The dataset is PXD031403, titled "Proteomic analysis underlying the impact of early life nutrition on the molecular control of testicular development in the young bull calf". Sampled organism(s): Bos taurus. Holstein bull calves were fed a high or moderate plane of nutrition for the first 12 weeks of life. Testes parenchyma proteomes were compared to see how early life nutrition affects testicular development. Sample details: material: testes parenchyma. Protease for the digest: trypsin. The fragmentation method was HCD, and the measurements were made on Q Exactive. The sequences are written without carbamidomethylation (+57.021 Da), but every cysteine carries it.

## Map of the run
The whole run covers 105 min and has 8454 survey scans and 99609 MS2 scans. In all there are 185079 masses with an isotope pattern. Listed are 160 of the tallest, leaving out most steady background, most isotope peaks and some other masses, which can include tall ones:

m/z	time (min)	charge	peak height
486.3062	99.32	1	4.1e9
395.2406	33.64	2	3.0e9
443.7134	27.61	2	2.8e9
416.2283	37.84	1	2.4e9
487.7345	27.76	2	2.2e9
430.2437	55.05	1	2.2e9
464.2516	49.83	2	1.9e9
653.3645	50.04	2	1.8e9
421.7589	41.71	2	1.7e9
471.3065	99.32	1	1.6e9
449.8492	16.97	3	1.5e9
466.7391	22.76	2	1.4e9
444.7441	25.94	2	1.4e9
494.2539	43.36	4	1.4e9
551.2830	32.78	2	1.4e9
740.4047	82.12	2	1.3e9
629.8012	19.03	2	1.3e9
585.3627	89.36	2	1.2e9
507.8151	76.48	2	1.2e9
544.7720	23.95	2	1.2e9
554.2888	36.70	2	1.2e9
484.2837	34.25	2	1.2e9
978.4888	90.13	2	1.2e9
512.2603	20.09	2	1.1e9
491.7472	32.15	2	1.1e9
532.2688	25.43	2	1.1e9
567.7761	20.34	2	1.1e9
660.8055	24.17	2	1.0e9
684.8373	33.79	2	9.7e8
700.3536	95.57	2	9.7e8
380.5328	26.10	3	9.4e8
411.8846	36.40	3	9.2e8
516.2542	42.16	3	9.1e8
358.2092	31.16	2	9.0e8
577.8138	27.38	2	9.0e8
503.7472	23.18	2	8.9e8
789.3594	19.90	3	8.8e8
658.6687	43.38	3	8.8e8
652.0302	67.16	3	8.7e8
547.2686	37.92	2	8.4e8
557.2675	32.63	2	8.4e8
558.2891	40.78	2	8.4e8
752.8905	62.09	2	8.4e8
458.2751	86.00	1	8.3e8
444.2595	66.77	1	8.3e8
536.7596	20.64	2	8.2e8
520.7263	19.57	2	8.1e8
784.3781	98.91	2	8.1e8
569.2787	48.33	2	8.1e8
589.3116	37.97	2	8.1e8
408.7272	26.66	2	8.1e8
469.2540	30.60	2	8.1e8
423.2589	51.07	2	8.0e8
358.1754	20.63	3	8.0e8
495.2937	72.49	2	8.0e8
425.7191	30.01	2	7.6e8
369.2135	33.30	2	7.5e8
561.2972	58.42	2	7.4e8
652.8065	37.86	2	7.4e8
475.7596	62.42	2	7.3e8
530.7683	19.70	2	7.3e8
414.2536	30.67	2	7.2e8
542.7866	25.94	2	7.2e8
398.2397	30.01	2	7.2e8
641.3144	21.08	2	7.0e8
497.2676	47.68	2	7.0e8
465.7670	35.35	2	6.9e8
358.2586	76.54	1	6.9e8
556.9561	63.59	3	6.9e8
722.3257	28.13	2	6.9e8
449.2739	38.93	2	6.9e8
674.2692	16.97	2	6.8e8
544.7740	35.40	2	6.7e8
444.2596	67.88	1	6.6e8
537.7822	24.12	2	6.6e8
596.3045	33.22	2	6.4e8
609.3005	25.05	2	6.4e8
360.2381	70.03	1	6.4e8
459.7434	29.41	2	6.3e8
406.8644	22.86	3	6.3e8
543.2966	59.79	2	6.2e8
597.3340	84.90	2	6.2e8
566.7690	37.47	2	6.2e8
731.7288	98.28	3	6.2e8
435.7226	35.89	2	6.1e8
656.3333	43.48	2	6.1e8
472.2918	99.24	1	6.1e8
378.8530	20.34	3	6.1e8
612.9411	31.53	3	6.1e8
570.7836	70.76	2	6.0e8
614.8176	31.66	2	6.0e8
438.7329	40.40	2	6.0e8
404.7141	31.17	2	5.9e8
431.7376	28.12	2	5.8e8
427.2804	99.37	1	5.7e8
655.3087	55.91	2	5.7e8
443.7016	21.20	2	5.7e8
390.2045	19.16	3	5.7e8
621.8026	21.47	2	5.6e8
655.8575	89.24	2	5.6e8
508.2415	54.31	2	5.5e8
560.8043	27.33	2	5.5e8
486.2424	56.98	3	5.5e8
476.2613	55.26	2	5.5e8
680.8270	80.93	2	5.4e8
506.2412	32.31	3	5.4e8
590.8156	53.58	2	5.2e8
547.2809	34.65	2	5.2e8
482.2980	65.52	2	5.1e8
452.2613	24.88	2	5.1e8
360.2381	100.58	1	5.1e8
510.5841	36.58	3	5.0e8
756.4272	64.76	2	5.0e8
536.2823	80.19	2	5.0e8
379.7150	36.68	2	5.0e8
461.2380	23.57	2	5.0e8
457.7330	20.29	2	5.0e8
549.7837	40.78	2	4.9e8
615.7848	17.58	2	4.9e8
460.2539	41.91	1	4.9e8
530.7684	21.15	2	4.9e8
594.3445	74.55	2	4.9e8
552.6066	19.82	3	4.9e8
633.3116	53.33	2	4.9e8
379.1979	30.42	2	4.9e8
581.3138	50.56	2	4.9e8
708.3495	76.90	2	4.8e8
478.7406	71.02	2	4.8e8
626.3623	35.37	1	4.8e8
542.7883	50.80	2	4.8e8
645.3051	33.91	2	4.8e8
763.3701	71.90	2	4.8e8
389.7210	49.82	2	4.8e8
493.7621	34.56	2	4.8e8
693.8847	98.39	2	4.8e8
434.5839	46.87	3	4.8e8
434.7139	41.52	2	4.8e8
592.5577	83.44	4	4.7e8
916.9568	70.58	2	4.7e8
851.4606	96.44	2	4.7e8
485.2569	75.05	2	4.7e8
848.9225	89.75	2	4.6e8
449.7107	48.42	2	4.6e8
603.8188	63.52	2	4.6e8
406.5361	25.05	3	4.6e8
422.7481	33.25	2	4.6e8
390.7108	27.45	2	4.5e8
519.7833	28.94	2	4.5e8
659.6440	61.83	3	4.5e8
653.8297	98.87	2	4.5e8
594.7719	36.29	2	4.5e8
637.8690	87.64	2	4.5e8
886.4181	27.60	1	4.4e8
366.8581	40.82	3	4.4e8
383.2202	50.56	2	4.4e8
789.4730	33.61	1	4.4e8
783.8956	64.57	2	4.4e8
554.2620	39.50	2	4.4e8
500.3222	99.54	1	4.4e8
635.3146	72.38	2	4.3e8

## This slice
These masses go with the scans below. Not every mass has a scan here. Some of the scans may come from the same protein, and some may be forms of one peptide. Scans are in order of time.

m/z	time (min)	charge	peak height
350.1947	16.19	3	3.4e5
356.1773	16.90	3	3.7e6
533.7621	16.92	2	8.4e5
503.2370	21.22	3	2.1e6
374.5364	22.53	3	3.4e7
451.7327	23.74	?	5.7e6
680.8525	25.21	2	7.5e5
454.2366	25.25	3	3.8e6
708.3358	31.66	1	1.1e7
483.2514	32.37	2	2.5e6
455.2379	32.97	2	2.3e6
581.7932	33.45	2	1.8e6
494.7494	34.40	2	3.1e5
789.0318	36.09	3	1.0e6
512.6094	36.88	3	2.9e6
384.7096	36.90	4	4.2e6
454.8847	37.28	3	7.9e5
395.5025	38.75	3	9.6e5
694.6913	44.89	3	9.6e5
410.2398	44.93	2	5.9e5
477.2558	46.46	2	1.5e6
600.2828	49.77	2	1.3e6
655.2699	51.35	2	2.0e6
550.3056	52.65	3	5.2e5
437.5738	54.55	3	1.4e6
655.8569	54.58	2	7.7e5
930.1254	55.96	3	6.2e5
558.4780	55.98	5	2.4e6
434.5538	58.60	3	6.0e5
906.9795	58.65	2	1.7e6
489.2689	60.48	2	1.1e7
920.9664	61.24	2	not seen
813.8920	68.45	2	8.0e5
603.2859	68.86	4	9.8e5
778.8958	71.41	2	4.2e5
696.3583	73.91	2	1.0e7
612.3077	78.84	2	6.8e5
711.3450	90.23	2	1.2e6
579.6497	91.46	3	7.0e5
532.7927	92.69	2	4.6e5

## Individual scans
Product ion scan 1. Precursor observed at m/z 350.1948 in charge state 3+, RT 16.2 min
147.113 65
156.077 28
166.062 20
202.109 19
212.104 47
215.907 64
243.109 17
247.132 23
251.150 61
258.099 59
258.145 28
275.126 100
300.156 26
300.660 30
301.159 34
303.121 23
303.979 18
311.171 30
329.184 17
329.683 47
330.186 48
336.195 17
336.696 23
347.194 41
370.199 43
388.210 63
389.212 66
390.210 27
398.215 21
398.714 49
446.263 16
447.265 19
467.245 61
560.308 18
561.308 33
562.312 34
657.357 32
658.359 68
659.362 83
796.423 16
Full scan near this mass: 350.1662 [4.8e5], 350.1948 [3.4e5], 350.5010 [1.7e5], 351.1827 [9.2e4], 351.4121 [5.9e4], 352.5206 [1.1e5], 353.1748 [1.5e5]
Best match: not identified

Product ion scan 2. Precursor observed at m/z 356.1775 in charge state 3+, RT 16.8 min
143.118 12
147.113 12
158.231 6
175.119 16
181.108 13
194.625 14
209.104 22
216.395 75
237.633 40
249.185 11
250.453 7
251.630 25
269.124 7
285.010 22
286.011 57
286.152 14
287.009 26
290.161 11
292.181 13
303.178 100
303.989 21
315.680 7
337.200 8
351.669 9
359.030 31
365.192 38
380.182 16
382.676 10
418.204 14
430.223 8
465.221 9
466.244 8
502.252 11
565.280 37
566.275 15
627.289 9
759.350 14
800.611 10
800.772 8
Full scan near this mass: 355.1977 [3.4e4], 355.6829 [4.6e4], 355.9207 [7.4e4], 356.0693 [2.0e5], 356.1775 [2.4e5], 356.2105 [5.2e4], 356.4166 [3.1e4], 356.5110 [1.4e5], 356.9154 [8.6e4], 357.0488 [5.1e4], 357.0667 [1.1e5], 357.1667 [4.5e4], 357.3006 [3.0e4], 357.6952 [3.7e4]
Best match: HAVGHFDQR
How sure: 0.99
Fragment ions:
175.119 y1
181.108 a2
209.104 b2
251.630 b5^2
286.152 y2-NH3
290.161 b3-H2O
303.178 y2
337.200 a4
351.669 y5^2
365.192 b4
380.182 y6^2
382.676 b7^2
418.204 y3
502.252 b5
565.280 y4
759.350 y6

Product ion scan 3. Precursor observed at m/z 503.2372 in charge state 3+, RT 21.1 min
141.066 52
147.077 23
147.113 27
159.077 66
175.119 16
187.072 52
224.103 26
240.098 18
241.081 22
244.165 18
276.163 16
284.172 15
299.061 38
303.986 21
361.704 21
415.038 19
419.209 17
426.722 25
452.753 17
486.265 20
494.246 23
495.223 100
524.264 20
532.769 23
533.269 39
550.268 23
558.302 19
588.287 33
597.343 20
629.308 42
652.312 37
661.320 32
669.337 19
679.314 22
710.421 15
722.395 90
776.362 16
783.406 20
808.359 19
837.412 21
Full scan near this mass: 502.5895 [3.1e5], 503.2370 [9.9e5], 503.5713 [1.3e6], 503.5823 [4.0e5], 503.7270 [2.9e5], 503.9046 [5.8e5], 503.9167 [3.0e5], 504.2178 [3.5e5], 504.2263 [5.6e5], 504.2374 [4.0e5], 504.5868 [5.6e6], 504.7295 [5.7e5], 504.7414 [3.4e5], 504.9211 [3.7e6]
Best match: GEEQCGHLIEAHK
How sure: 0.99
Fragment ions:
147.113 y1
159.077 a2
187.072 b2
284.172 y2
452.753 y8^2
532.769 y9^2
588.287 y10-NH3^2
652.312 y11-H2O^2
661.320 y11^2
710.421 y6

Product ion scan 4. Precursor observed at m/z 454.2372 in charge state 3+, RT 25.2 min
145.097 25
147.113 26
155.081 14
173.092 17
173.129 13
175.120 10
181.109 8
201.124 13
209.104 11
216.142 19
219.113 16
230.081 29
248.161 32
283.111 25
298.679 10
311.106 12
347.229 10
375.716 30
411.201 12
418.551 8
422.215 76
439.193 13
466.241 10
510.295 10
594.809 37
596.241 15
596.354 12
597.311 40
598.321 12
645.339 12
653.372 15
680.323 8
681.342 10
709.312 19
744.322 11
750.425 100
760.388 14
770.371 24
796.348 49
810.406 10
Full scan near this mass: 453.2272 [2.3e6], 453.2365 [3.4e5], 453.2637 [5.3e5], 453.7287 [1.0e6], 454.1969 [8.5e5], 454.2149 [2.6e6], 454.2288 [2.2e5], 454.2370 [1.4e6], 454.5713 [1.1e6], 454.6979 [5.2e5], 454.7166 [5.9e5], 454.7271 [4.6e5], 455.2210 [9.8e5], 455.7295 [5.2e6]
Best match: ATTEAHPGPGIGPR
How sure: 0.90
Fragment ions:
145.097 a2
155.081 b2-H2O
173.092 b2
175.120 y1
298.679 y6^2
375.716 y8^2
439.193 internal TEAH
594.809 y12^2
596.354 y6
645.339 y13^2
653.372 y7
750.425 y8

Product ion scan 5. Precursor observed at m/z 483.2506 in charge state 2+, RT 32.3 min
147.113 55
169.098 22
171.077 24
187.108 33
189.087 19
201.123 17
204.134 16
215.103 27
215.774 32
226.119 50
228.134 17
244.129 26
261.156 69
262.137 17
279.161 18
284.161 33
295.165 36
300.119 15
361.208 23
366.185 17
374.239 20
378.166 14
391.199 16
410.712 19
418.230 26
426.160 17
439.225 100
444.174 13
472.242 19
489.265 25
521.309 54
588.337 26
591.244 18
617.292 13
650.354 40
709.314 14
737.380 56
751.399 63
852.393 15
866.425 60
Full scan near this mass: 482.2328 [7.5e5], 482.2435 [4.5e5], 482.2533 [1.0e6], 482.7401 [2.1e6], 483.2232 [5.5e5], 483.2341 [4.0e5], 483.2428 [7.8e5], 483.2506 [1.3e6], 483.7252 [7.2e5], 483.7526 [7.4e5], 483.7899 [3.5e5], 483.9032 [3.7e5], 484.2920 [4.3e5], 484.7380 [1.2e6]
Best match: VDYVQVDK
How sure: 0.99
Fragment ions:
147.113 y1
187.108 a2
215.103 b2
244.129 y2-H2O
262.137 y2
361.208 y3
378.166 b3
391.199 internal YVQ
472.242 y4-NH3
489.265 y4
588.337 y5
751.399 y6
866.425 y7

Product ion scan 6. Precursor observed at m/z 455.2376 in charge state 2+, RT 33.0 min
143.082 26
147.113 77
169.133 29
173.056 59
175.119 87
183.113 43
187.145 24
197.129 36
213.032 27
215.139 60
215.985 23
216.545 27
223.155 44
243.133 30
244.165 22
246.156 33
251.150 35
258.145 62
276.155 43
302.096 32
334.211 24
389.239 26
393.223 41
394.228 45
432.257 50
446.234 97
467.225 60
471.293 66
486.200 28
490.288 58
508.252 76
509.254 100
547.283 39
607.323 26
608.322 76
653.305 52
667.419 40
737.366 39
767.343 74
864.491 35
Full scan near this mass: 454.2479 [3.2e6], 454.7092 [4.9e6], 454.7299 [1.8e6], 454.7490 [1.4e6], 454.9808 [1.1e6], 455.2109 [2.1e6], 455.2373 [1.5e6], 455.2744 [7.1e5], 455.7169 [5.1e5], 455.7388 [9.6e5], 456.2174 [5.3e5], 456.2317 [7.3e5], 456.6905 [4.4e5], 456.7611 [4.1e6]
Best match: QGSFTIEK
How sure: 0.98
Fragment ions:
147.113 y1
258.145 y2-H2O
276.155 y2
389.239 y3
446.234 prec-H2O^2
490.288 y4

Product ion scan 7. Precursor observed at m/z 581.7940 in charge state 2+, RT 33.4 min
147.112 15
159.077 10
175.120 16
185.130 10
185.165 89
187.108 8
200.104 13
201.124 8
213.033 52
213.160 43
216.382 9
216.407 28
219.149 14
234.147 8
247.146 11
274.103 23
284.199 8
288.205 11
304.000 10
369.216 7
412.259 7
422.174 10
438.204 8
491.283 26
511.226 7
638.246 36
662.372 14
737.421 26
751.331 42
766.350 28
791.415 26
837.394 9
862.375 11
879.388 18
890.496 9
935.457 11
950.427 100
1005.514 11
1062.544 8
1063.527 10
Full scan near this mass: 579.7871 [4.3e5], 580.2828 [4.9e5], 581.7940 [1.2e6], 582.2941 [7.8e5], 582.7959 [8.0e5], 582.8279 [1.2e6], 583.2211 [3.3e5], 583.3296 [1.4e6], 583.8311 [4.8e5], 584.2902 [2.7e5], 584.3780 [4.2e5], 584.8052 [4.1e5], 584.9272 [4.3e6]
Best match: VIAQLSECDK
How sure: 0.99
Fragment ions:
147.112 y1
185.130 internal IA
185.165 a2
200.104 internal AQ
201.124 internal LS
213.160 b2
284.199 b3
412.259 b4
422.174 y3
638.246 y5
751.331 y6
862.375 y7-NH3
879.388 y7
950.427 y8
1063.527 y9

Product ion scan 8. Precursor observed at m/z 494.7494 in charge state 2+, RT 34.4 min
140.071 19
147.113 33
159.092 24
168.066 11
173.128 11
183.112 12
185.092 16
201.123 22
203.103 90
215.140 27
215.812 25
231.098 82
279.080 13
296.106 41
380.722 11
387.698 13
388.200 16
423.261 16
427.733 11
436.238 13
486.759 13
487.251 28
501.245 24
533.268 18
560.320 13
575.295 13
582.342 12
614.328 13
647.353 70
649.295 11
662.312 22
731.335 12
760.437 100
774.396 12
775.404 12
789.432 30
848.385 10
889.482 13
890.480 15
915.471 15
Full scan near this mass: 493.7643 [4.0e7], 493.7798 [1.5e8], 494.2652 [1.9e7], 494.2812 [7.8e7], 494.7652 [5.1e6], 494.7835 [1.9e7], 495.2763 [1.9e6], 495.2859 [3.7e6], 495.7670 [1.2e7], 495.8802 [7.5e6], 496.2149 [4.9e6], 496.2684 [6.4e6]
Best match: unknown

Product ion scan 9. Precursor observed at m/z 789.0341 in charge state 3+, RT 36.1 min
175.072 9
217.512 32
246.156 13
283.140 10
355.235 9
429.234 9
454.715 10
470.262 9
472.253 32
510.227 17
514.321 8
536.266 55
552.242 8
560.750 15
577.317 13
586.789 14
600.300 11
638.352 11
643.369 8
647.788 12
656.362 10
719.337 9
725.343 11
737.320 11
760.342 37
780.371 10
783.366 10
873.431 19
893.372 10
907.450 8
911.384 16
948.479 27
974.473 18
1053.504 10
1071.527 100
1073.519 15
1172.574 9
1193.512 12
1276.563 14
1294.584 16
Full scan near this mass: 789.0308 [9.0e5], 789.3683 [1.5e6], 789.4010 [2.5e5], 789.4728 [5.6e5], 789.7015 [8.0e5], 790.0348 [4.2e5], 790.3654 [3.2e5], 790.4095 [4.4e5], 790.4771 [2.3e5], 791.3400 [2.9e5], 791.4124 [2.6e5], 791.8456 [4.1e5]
Best match: SSPVNDHSSPGQTPTLCQPEAR
How sure: 0.99
Fragment ions:
175.072 b2
246.156 y2
283.140 internal PGQ
472.253 y4
536.266 y9^2
586.789 y10^2
647.788 b13^2
719.337 y13-NH3^2
737.320 b7
760.342 y6
783.366 prec-NH3^3
873.431 y7
893.372 b9-H2O
911.384 b9
974.473 y8
1053.504 y9-H2O
1071.527 y9
1172.574 y10
1193.512 b12
1276.563 b13-H2O
1294.584 b13

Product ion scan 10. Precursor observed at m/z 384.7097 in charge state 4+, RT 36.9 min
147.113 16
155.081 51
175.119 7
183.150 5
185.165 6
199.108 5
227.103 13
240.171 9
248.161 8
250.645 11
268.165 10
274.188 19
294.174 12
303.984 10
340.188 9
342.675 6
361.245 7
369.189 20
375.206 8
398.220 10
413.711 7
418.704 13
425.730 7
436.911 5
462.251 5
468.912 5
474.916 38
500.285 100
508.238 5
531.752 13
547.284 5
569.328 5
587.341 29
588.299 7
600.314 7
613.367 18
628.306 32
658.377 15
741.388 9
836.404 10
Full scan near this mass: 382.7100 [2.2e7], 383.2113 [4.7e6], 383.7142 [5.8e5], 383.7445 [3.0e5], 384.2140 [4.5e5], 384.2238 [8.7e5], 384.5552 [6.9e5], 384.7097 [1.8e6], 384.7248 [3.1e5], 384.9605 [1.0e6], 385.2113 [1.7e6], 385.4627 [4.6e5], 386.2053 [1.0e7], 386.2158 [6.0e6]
Best match: IDRLDGAHAPELTK
How sure: 0.99
Fragment ions:
147.113 y1
248.161 y2
294.174 y5^2
340.188 internal PEL
361.245 y3
398.220 y7^2
462.251 y9^2
474.916 y13^3
569.328 y5-H2O
587.341 y5
588.299 b11^2
658.377 y6
741.388 b7

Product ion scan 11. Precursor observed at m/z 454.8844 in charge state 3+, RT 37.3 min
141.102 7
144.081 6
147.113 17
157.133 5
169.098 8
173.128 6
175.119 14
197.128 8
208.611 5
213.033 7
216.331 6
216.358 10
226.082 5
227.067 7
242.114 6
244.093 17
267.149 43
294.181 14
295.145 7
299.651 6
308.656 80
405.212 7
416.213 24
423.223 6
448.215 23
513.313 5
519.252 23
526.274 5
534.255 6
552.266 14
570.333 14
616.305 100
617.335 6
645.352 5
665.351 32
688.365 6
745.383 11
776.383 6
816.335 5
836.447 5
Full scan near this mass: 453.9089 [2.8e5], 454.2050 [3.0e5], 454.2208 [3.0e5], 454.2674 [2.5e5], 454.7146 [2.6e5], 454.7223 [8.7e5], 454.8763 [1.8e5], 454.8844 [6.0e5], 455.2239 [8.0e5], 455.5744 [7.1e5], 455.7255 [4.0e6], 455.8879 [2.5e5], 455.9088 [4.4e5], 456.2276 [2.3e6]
Best match: AM(ox)EHYVSLPGDK
How sure: 0.60
Could also be: something unlisted (0.40)
Fragment ions:
147.113 y1
208.611 y4^2
416.213 y4
816.335 b7-H2O

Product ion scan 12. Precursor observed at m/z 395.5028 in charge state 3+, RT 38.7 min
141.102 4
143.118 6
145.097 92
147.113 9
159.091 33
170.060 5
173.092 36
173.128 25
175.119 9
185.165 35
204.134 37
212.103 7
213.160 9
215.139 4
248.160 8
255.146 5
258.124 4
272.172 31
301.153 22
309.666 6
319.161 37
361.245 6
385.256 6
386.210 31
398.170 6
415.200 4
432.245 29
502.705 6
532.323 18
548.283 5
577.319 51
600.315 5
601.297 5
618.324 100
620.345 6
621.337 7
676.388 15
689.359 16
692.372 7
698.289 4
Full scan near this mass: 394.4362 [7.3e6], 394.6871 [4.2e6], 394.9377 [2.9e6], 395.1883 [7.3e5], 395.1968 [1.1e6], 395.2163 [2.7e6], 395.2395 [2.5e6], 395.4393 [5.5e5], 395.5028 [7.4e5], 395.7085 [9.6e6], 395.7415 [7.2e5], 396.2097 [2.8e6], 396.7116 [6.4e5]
Best match: YWHDTCFR
How sure: 0.90
Fragment ions:
159.091 imm W
175.119 y1
502.705 y7-NH3^2
698.289 y5

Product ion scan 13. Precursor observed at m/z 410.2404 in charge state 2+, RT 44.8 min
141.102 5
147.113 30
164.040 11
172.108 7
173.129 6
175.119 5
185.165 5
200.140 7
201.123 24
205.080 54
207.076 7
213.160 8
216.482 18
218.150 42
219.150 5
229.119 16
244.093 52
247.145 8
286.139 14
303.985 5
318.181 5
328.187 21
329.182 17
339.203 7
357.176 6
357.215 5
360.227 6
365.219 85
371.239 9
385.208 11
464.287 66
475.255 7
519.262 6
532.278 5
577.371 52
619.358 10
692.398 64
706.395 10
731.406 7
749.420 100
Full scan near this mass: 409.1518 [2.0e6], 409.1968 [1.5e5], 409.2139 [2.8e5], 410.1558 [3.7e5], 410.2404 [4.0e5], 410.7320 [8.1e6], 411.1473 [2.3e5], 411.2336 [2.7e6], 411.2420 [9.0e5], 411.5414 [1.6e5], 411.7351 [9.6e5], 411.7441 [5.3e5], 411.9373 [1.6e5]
Best match: LSTFPVR
How sure: 0.90
Fragment ions:
173.129 a2
175.119 y1
201.123 b2
371.239 y3
619.358 y5
706.395 y6
Probably co-isolated: AGDLVFAK [z=2] - y1 147.113, y2 218.150, b3 244.093, b4 357.176, y3 365.219, y4 464.287, y5 577.371, y6 692.398, y7 749.420

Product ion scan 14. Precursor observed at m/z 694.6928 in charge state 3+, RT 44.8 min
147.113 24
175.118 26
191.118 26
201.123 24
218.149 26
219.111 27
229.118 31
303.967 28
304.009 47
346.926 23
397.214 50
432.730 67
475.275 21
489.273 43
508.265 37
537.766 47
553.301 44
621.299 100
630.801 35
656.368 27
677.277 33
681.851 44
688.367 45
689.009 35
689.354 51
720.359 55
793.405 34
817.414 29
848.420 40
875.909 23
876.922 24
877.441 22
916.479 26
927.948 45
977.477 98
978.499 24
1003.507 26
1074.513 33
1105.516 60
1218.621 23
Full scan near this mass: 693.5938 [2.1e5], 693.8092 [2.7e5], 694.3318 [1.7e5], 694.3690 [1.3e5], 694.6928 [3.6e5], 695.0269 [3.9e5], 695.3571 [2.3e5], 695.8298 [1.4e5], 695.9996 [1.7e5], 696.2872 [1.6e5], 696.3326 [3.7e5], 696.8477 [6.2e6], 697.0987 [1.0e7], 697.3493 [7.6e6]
Best match: KVEAEVHAIQEQVSSQGSR
How sure: 0.99
Fragment ions:
175.118 y1
201.123 internal VE-CO
229.118 internal VE
397.214 b7^2
432.730 b8^2
489.273 b9^2
553.301 b10^2
621.299 y6
656.368 b6
681.851 b12^2
689.009 prec-NH3^3
720.359 y7
793.405 b7
848.420 y8
927.948 y17^2
977.477 y9
1105.516 y10
1218.621 y11

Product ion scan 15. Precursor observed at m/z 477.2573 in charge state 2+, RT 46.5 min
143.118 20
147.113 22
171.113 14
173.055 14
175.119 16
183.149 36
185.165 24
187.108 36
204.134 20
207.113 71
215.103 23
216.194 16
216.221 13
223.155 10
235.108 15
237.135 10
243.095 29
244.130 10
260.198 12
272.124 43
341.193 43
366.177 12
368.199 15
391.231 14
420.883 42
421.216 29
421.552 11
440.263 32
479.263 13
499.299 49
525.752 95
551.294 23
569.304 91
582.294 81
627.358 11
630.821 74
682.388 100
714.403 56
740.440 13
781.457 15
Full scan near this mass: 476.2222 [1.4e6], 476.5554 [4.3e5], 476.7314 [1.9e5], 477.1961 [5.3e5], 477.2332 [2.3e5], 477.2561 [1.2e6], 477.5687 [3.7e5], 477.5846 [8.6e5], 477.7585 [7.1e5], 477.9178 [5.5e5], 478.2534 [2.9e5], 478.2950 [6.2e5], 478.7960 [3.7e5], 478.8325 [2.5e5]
Best match: LPSSLDHGK
How sure: 0.75
Could also be: something unlisted (0.25)
Fragment ions:
147.113 y1
183.149 a2
187.108 y2-NH3
204.134 y2
272.124 internal PSS
341.193 y3
366.177 internal LDH
551.294 y5-H2O
569.304 y5

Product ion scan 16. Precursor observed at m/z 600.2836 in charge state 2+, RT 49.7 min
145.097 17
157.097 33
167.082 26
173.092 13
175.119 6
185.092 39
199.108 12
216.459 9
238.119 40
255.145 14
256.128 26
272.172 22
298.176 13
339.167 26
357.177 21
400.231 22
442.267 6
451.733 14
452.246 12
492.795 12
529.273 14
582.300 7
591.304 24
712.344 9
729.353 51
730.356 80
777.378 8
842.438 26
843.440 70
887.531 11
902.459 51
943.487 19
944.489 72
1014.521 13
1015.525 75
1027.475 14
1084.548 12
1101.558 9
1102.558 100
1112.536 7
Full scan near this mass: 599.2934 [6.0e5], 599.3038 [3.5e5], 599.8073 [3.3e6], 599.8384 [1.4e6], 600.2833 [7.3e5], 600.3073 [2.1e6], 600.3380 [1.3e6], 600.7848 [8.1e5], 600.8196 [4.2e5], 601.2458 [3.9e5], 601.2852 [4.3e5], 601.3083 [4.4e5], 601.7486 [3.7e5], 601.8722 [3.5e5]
Best match: TASYTDVWEK
How sure: 0.60
Could also be: something unlisted (0.40)
Fragment ions:
145.097 a2
173.092 b2
777.378 y6
1027.475 y8

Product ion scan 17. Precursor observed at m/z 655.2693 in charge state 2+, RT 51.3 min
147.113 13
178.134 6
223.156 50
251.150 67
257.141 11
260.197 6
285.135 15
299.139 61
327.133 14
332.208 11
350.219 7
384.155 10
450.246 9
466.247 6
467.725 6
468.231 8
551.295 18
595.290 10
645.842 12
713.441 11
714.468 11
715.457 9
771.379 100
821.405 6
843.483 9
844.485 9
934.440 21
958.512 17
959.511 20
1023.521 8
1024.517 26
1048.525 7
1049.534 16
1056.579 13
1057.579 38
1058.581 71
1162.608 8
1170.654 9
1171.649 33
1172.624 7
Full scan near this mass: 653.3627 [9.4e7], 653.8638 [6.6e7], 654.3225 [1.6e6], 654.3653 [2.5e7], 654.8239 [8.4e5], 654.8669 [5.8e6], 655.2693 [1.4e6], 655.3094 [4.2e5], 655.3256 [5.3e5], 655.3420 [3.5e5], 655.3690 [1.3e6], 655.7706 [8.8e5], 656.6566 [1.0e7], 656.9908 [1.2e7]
Best match: unassigned

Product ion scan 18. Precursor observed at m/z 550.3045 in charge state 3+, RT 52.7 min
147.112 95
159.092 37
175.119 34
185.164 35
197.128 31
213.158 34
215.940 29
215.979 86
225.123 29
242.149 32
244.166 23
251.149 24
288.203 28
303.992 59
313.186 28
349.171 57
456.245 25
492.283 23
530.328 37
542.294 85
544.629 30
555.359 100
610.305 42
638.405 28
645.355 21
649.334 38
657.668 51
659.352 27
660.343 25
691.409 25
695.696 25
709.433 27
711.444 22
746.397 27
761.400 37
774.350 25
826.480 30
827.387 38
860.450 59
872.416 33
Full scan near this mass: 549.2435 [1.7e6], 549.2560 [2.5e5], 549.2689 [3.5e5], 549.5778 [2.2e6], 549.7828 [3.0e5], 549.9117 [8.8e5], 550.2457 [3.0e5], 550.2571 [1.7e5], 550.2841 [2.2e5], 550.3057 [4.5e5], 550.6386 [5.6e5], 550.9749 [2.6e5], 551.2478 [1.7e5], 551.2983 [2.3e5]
Best match: KGPEDTAQLAHAVLAK
How sure: 0.90
Fragment ions:
147.112 y1
456.245 y13^3
544.629 prec-NH3^3
610.305 b12^2
709.433 y7
827.387 b8
Probably co-isolated: QLNTDLELR [z=2] - y1 175.119, b2 242.149, y2 288.203, y4 530.328, y5 645.355, y6 746.397, y7 860.450

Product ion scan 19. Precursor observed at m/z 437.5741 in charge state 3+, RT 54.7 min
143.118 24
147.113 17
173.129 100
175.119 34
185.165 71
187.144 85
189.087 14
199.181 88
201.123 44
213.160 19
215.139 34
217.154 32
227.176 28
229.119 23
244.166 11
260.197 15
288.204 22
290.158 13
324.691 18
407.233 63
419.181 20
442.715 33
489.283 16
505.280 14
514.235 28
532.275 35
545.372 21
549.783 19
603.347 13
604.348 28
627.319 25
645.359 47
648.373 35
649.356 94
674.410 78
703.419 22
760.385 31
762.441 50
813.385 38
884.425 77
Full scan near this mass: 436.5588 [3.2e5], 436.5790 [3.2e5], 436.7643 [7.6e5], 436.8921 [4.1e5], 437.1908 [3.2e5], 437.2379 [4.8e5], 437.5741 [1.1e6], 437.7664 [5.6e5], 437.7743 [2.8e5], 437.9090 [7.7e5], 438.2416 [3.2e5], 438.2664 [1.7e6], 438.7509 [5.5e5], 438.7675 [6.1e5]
Best match: LVTLAGELSHDR
How sure: 0.99
Fragment ions:
175.119 y1
185.165 a2
213.160 b2
442.715 y8^2
514.235 y4
549.783 y10^2
627.319 y5
813.385 y7
884.425 y8

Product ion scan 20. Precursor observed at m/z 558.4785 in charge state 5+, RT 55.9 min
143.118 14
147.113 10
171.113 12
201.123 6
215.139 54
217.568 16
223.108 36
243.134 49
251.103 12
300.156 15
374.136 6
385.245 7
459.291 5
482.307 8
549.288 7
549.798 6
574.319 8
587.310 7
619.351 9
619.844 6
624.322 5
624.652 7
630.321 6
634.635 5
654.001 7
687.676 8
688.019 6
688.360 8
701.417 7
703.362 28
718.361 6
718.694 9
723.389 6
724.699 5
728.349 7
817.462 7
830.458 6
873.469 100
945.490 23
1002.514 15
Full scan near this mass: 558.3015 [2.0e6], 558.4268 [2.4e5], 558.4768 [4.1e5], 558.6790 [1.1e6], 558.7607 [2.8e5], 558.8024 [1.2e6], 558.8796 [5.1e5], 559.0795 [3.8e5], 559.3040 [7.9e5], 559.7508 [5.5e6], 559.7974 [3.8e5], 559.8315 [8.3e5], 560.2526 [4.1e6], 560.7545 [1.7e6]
Best match: SYYSVQTAEWQAHPVHSPHTPLPR
How sure: 0.90
Fragment ions:
223.108 a2
251.103 b2
482.307 y4
587.310 y15^3
619.351 y11^2
630.321 y16^3
654.001 y17^3
687.676 y18^3
723.389 y13^2
817.462 y7
Probably co-isolated: LEGLEDALQK [z=2] - y1 147.113, b2 243.134, b3 300.156, y4 459.291, y5 574.319, y6 703.362, b7 728.349, y8 873.469, y9 1002.514

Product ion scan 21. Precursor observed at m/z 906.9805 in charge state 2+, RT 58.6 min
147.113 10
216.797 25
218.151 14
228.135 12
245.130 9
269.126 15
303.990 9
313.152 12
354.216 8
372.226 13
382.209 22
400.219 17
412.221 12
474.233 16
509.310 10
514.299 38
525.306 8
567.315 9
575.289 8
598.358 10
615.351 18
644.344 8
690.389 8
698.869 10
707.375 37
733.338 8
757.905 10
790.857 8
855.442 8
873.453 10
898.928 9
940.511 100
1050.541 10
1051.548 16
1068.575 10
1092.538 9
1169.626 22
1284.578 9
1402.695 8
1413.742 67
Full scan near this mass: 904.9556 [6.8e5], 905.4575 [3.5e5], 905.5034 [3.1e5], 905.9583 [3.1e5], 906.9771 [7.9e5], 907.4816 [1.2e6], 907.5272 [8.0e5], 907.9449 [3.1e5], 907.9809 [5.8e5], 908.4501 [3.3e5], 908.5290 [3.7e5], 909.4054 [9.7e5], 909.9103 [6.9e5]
Best match: LGGATPFTQPEVTPAQAK
How sure: 0.99
Fragment ions:
147.113 y1
218.151 y2
228.135 b3
245.130 internal PF
372.226 a5
382.209 b5-H2O
400.219 b5
514.299 y5
615.351 y6
644.344 b7
698.869 y13-NH3^2
707.375 y13^2
757.905 y14^2
855.442 b9-H2O
873.453 b9
940.511 y9
1051.548 y10-NH3
1068.575 y10
1169.626 y11
1413.742 y13

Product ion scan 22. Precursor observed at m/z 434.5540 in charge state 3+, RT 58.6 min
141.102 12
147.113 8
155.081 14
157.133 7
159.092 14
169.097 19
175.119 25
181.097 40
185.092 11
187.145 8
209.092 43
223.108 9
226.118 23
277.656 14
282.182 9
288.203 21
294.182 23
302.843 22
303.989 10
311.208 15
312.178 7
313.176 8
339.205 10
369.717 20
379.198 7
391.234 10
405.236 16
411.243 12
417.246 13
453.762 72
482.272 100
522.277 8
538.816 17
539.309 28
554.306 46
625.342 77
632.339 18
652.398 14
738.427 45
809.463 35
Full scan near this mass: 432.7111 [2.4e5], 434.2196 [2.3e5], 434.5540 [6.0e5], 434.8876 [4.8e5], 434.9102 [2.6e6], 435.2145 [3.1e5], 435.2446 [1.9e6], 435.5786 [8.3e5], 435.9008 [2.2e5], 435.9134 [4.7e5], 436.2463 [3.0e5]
Best match: DPSYWIQVHR as its M+1 isotope
How sure: 0.85
Could also be: something unlisted (0.15)
Fragment ions:
159.092 imm W
175.119 y1
185.092 a2
312.178 y2
411.243 y3
522.277 y4-NH3
539.309 y4
652.398 y5

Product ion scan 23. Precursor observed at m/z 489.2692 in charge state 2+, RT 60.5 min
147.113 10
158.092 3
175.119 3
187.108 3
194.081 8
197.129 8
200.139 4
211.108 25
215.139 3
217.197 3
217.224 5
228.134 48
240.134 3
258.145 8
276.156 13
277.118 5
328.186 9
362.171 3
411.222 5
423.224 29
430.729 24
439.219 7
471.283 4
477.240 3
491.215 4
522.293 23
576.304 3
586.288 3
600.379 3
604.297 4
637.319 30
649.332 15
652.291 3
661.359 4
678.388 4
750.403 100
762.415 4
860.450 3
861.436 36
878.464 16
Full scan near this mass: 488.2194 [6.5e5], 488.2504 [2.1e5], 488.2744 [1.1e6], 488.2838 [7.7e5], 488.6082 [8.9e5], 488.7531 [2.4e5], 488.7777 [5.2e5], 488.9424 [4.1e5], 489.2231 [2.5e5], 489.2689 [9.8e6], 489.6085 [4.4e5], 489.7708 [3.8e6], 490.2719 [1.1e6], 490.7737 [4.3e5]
Best match: VQIDVFEK
How sure: 0.99
Fragment ions:
147.113 y1
200.139 a2
211.108 b2-NH3
228.134 b2
258.145 y2-H2O
276.156 y2
277.118 internal FE
328.186 internal IDV
362.171 internal DVF
423.224 y3
430.729 y7-H2O^2
439.219 b4-NH3
491.215 internal DVFE
522.293 y4
637.319 y5
750.403 y6
860.450 y7-H2O
861.436 y7-NH3
878.464 y7

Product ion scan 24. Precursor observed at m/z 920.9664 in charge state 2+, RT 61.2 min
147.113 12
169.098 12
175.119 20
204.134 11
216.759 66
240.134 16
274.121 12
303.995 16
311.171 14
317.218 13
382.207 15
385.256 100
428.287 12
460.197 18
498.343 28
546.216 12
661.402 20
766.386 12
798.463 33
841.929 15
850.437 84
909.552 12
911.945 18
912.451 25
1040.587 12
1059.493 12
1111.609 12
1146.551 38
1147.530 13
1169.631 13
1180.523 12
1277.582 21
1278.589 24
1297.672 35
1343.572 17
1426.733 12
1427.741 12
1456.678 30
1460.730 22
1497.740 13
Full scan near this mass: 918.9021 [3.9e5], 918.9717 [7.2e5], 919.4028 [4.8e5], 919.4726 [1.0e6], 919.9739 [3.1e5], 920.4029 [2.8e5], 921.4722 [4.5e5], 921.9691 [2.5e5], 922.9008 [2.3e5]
Best match: ASGGAAEQEELHYIPIR
How sure: 0.99
Fragment ions:
175.119 y1
385.256 y3
498.343 y4
661.402 y5
798.463 y6
841.929 y15^2
912.451 prec-NH3^2
1040.587 y8
1169.631 y9
1180.523 b12
1426.733 y11
1427.741 y11 isotope
1456.678 b14

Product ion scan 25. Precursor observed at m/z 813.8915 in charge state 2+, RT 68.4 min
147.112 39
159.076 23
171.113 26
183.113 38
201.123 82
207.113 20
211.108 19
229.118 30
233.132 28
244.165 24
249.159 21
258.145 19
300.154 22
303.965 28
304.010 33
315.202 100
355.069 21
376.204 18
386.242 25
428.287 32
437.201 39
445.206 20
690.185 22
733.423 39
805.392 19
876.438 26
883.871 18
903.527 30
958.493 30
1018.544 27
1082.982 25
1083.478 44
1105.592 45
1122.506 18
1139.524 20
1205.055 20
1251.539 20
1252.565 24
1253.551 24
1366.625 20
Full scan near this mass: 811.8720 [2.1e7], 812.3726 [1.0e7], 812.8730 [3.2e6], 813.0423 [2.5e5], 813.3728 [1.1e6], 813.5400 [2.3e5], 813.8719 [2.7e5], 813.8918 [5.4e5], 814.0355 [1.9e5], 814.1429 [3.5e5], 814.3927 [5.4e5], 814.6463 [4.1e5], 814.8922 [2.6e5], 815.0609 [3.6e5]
Best match: SAESM(ox)SDAVSAFLPAK
How sure: 0.99
Fragment ions:
147.112 y1
159.076 b2
201.123 y2-NH3
258.145 internal AVS
315.202 y3
428.287 y4
733.423 y7
903.527 y9
1105.592 y11

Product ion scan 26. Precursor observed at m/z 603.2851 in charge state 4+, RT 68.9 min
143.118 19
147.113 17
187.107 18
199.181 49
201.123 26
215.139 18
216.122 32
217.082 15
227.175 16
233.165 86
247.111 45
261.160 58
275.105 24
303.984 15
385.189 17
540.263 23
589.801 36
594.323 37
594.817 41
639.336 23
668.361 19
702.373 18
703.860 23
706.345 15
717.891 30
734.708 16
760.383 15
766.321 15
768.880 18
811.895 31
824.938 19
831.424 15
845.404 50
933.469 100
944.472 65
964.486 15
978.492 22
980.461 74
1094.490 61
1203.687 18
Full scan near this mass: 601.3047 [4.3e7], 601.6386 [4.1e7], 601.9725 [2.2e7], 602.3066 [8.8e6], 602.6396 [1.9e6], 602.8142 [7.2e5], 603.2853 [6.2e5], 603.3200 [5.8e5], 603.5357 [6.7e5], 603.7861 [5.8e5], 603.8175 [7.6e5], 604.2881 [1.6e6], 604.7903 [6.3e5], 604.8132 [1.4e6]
Best match: EMGIEDISEEVVSSHQSYSRK
How sure: 0.90
Fragment ions:
147.113 y1
540.263 y9^2
589.801 y10^2
639.336 y11^2
703.860 y12^2
811.895 y14^2

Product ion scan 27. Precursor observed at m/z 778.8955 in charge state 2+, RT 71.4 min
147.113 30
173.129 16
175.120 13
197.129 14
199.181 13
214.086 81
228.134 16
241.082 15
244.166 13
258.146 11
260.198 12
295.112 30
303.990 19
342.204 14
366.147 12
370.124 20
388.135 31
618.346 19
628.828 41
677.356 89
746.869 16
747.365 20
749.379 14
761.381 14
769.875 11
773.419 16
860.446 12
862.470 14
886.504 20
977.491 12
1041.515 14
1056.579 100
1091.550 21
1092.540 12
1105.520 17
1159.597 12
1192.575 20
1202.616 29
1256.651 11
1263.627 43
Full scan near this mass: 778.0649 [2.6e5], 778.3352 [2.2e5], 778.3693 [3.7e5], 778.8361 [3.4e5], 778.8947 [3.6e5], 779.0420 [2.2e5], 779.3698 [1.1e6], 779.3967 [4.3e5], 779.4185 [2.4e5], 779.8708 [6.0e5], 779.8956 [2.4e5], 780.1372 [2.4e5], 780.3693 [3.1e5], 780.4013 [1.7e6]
Best match: EEEIPVVIAASEDR
How sure: 0.90
Fragment ions:
175.120 y1
241.082 b2-H2O
370.124 b3-H2O
388.135 b3
761.381 y7
769.875 prec-H2O^2
860.446 y8
1056.579 y10
Probably co-isolated: FM(ox)ATNDLMTELQK [z=2] - y1 147.113, b2 295.112, b3 366.147, y5 618.346, y7 862.470, y9 1091.550, y11 1263.627

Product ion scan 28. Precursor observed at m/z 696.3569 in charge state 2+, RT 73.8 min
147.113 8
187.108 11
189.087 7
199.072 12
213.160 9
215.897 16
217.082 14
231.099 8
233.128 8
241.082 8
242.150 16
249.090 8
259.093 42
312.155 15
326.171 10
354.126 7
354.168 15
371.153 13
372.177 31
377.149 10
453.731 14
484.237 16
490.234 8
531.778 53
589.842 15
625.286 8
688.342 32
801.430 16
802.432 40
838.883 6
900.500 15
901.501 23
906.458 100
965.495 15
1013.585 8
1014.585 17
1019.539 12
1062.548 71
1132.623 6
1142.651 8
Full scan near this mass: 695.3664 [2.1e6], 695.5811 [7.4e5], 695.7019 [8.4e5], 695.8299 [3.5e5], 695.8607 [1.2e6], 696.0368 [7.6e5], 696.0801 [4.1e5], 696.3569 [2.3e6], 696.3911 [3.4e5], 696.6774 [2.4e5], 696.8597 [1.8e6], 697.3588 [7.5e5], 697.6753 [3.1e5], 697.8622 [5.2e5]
Best match: DTLPYDELQGLK
How sure: 0.90
Fragment ions:
147.113 y1
189.087 a2
199.072 b2-H2O
217.082 b2
312.155 b3-H2O
531.778 y9^2
802.432 y7
965.495 y8
1062.548 y9

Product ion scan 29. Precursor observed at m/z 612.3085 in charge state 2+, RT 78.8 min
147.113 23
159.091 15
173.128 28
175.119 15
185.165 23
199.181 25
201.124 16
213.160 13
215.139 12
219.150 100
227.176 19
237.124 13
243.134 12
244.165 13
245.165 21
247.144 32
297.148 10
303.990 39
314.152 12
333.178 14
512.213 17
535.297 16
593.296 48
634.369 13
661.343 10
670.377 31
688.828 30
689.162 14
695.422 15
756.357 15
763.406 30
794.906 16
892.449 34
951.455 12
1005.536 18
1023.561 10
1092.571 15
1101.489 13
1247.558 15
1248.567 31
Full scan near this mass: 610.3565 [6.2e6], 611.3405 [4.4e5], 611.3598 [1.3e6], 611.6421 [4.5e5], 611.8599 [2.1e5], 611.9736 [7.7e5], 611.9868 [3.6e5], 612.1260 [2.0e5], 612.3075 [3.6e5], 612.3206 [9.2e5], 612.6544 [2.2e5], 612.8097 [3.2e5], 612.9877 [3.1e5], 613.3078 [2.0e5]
Best match: MSLEEVNVFR
How sure: 0.99
Fragment ions:
175.119 y1
314.152 b3-H2O
535.297 y4
634.369 y5
763.406 y6
892.449 y7
1005.536 y8
1092.571 y9

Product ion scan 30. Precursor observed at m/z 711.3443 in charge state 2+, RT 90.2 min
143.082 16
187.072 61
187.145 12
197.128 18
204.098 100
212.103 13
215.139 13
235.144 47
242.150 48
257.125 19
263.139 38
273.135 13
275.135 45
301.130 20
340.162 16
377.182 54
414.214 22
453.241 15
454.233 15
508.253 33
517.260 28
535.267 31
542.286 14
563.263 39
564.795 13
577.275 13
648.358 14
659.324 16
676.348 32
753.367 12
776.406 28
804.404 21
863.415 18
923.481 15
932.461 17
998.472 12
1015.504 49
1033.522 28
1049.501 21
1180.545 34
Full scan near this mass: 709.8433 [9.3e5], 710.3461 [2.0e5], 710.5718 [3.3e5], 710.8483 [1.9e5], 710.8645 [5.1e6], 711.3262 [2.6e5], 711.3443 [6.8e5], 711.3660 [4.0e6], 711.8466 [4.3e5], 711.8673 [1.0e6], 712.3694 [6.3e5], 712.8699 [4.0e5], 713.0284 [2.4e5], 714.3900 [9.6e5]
Best match: LQMWVEEVMEK
How sure: 0.90
Fragment ions:
242.150 b2
863.415 y7
998.472 b8-NH3
1015.504 b8
1049.501 y8
1180.545 y9

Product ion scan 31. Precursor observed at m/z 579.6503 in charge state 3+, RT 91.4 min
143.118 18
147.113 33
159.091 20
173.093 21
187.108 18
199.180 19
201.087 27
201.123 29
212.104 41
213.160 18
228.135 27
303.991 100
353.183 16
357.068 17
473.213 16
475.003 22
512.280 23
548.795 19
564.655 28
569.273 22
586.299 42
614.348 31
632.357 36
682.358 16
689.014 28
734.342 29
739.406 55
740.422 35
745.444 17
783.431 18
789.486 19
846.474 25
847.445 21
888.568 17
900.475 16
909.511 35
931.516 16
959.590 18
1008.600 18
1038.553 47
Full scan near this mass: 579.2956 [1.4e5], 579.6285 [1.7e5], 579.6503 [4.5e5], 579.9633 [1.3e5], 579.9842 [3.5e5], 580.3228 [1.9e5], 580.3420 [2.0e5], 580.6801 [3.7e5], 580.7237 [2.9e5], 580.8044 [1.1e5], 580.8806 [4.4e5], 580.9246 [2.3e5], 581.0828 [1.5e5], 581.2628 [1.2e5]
Best match: not identified

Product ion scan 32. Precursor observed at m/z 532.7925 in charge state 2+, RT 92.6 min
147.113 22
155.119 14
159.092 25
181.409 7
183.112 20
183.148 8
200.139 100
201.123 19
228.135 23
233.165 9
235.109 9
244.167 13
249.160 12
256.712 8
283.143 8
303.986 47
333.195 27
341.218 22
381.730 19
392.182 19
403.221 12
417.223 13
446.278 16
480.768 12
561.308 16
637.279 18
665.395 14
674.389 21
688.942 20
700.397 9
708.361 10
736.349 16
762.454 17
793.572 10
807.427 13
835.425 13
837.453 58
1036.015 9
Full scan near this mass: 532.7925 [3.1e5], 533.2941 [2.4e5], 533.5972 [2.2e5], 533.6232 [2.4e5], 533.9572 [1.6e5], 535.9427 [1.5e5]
Best match: NLYLDLWK
How sure: 0.99
Fragment ions:
147.113 y1
159.092 imm W
200.139 a2
228.135 b2
333.195 y2
392.182 internal YLD
446.278 y3
561.308 y4
674.389 y5
837.453 y6

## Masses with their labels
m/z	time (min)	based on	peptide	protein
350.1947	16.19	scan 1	unknown	-
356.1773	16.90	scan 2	HAVGHFDQR	EMILIN3
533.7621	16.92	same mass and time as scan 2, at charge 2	HAVGHFDQR	EMILIN3
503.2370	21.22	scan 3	GEEQCGHLIEAHK	COX17
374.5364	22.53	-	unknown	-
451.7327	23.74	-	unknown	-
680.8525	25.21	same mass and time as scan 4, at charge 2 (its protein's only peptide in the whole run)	ATTEAHPGPGIGPR	CMTM6 (rests on one peptide)
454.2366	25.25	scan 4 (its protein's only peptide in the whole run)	ATTEAHPGPGIGPR	CMTM6 (rests on one peptide)
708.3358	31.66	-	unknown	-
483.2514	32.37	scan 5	VDYVQVDK	GAB2
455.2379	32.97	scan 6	QGSFTIEK	CEP170
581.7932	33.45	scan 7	VIAQLSECDK	RAD50
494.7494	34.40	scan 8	unknown	-
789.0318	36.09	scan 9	SSPVNDHSSPGQTPTLCQPEAR	CEP170
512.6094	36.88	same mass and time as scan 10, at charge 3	IDRLDGAHAPELTK	GLRX3
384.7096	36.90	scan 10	IDRLDGAHAPELTK	GLRX3
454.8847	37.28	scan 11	AM(ox)EHYVSLPGDK (uncertain)	RETSAT, if the peptide is right
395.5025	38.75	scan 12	YWHDTCFR	FHL1
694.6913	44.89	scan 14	KVEAEVHAIQEQVSSQGSR	EMILIN3
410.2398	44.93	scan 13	LSTFPVR	NUP133
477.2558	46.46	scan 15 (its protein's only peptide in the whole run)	LPSSLDHGK (uncertain)	MBD5, if the peptide is right (rests on one peptide)
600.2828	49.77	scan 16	TASYTDVWEK (uncertain)	GLT8D1, if the peptide is right
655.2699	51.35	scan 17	unknown	-
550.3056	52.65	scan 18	KGPEDTAQLAHAVLAK	STXBP2
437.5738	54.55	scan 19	LVTLAGELSHDR	EMILIN3
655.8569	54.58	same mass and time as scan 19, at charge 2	LVTLAGELSHDR	EMILIN3
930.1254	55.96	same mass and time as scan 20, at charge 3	SYYSVQTAEWQAHPVHSPHTPLPR	PCYOX1L
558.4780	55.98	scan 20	SYYSVQTAEWQAHPVHSPHTPLPR	PCYOX1L
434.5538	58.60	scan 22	DPSYWIQVHR as its M+1 isotope	PARD3
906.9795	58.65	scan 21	LGGATPFTQPEVTPAQAK	AAK1
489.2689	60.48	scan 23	VQIDVFEK	PCYOX1L
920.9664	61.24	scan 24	ASGGAAEQEELHYIPIR	NEK9
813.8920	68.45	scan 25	SAESM(ox)SDAVSAFLPAK	GAB2
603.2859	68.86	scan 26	EMGIEDISEEVVSSHQSYSRK	CD34
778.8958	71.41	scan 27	EEEIPVVIAASEDR	GLT8D1
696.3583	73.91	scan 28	DTLPYDELQGLK	NEK9
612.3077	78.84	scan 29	MSLEEVNVFR	DDX46
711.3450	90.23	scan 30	LQMWVEEVMEK	PCYOX1L
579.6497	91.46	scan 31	unknown	-
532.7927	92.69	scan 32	NLYLDLWK	RETSAT

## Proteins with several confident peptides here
- Scans 2, 14 and 19: 3 peptides of Elastin microfibril interfacer 3 (EMILIN3, F1N2E4). These scans cover residues 605-616, 749-767 and 808-816 of its 890 residues.
- Scans 5 and 25: 2 peptides of GRB2 associated binding protein 2 (GAB2, A0A3Q1M864). These scans cover residues 426-441 and 645-652 of its 680 residues.
- Scans 6 and 9: 2 peptides of Centrosomal protein of 170 kDa (CEP170, A0A3Q1MBV9). These scans cover residues 899-906 and 1584-1605 of its 1647 residues.
- Scans 20, 23 and 30: 3 peptides of Prenylcysteine oxidase 1-like (PCYOX1L, Q0P5H1). These scans cover residues 52-59, 143-153 and 411-434 of its 492 residues.
- Scans 24 and 28: 2 peptides of Serine/threonine-protein kinase Nek9 (NEK9, F1MM88). These scans cover residues 40-56 and 852-863 of its 989 residues.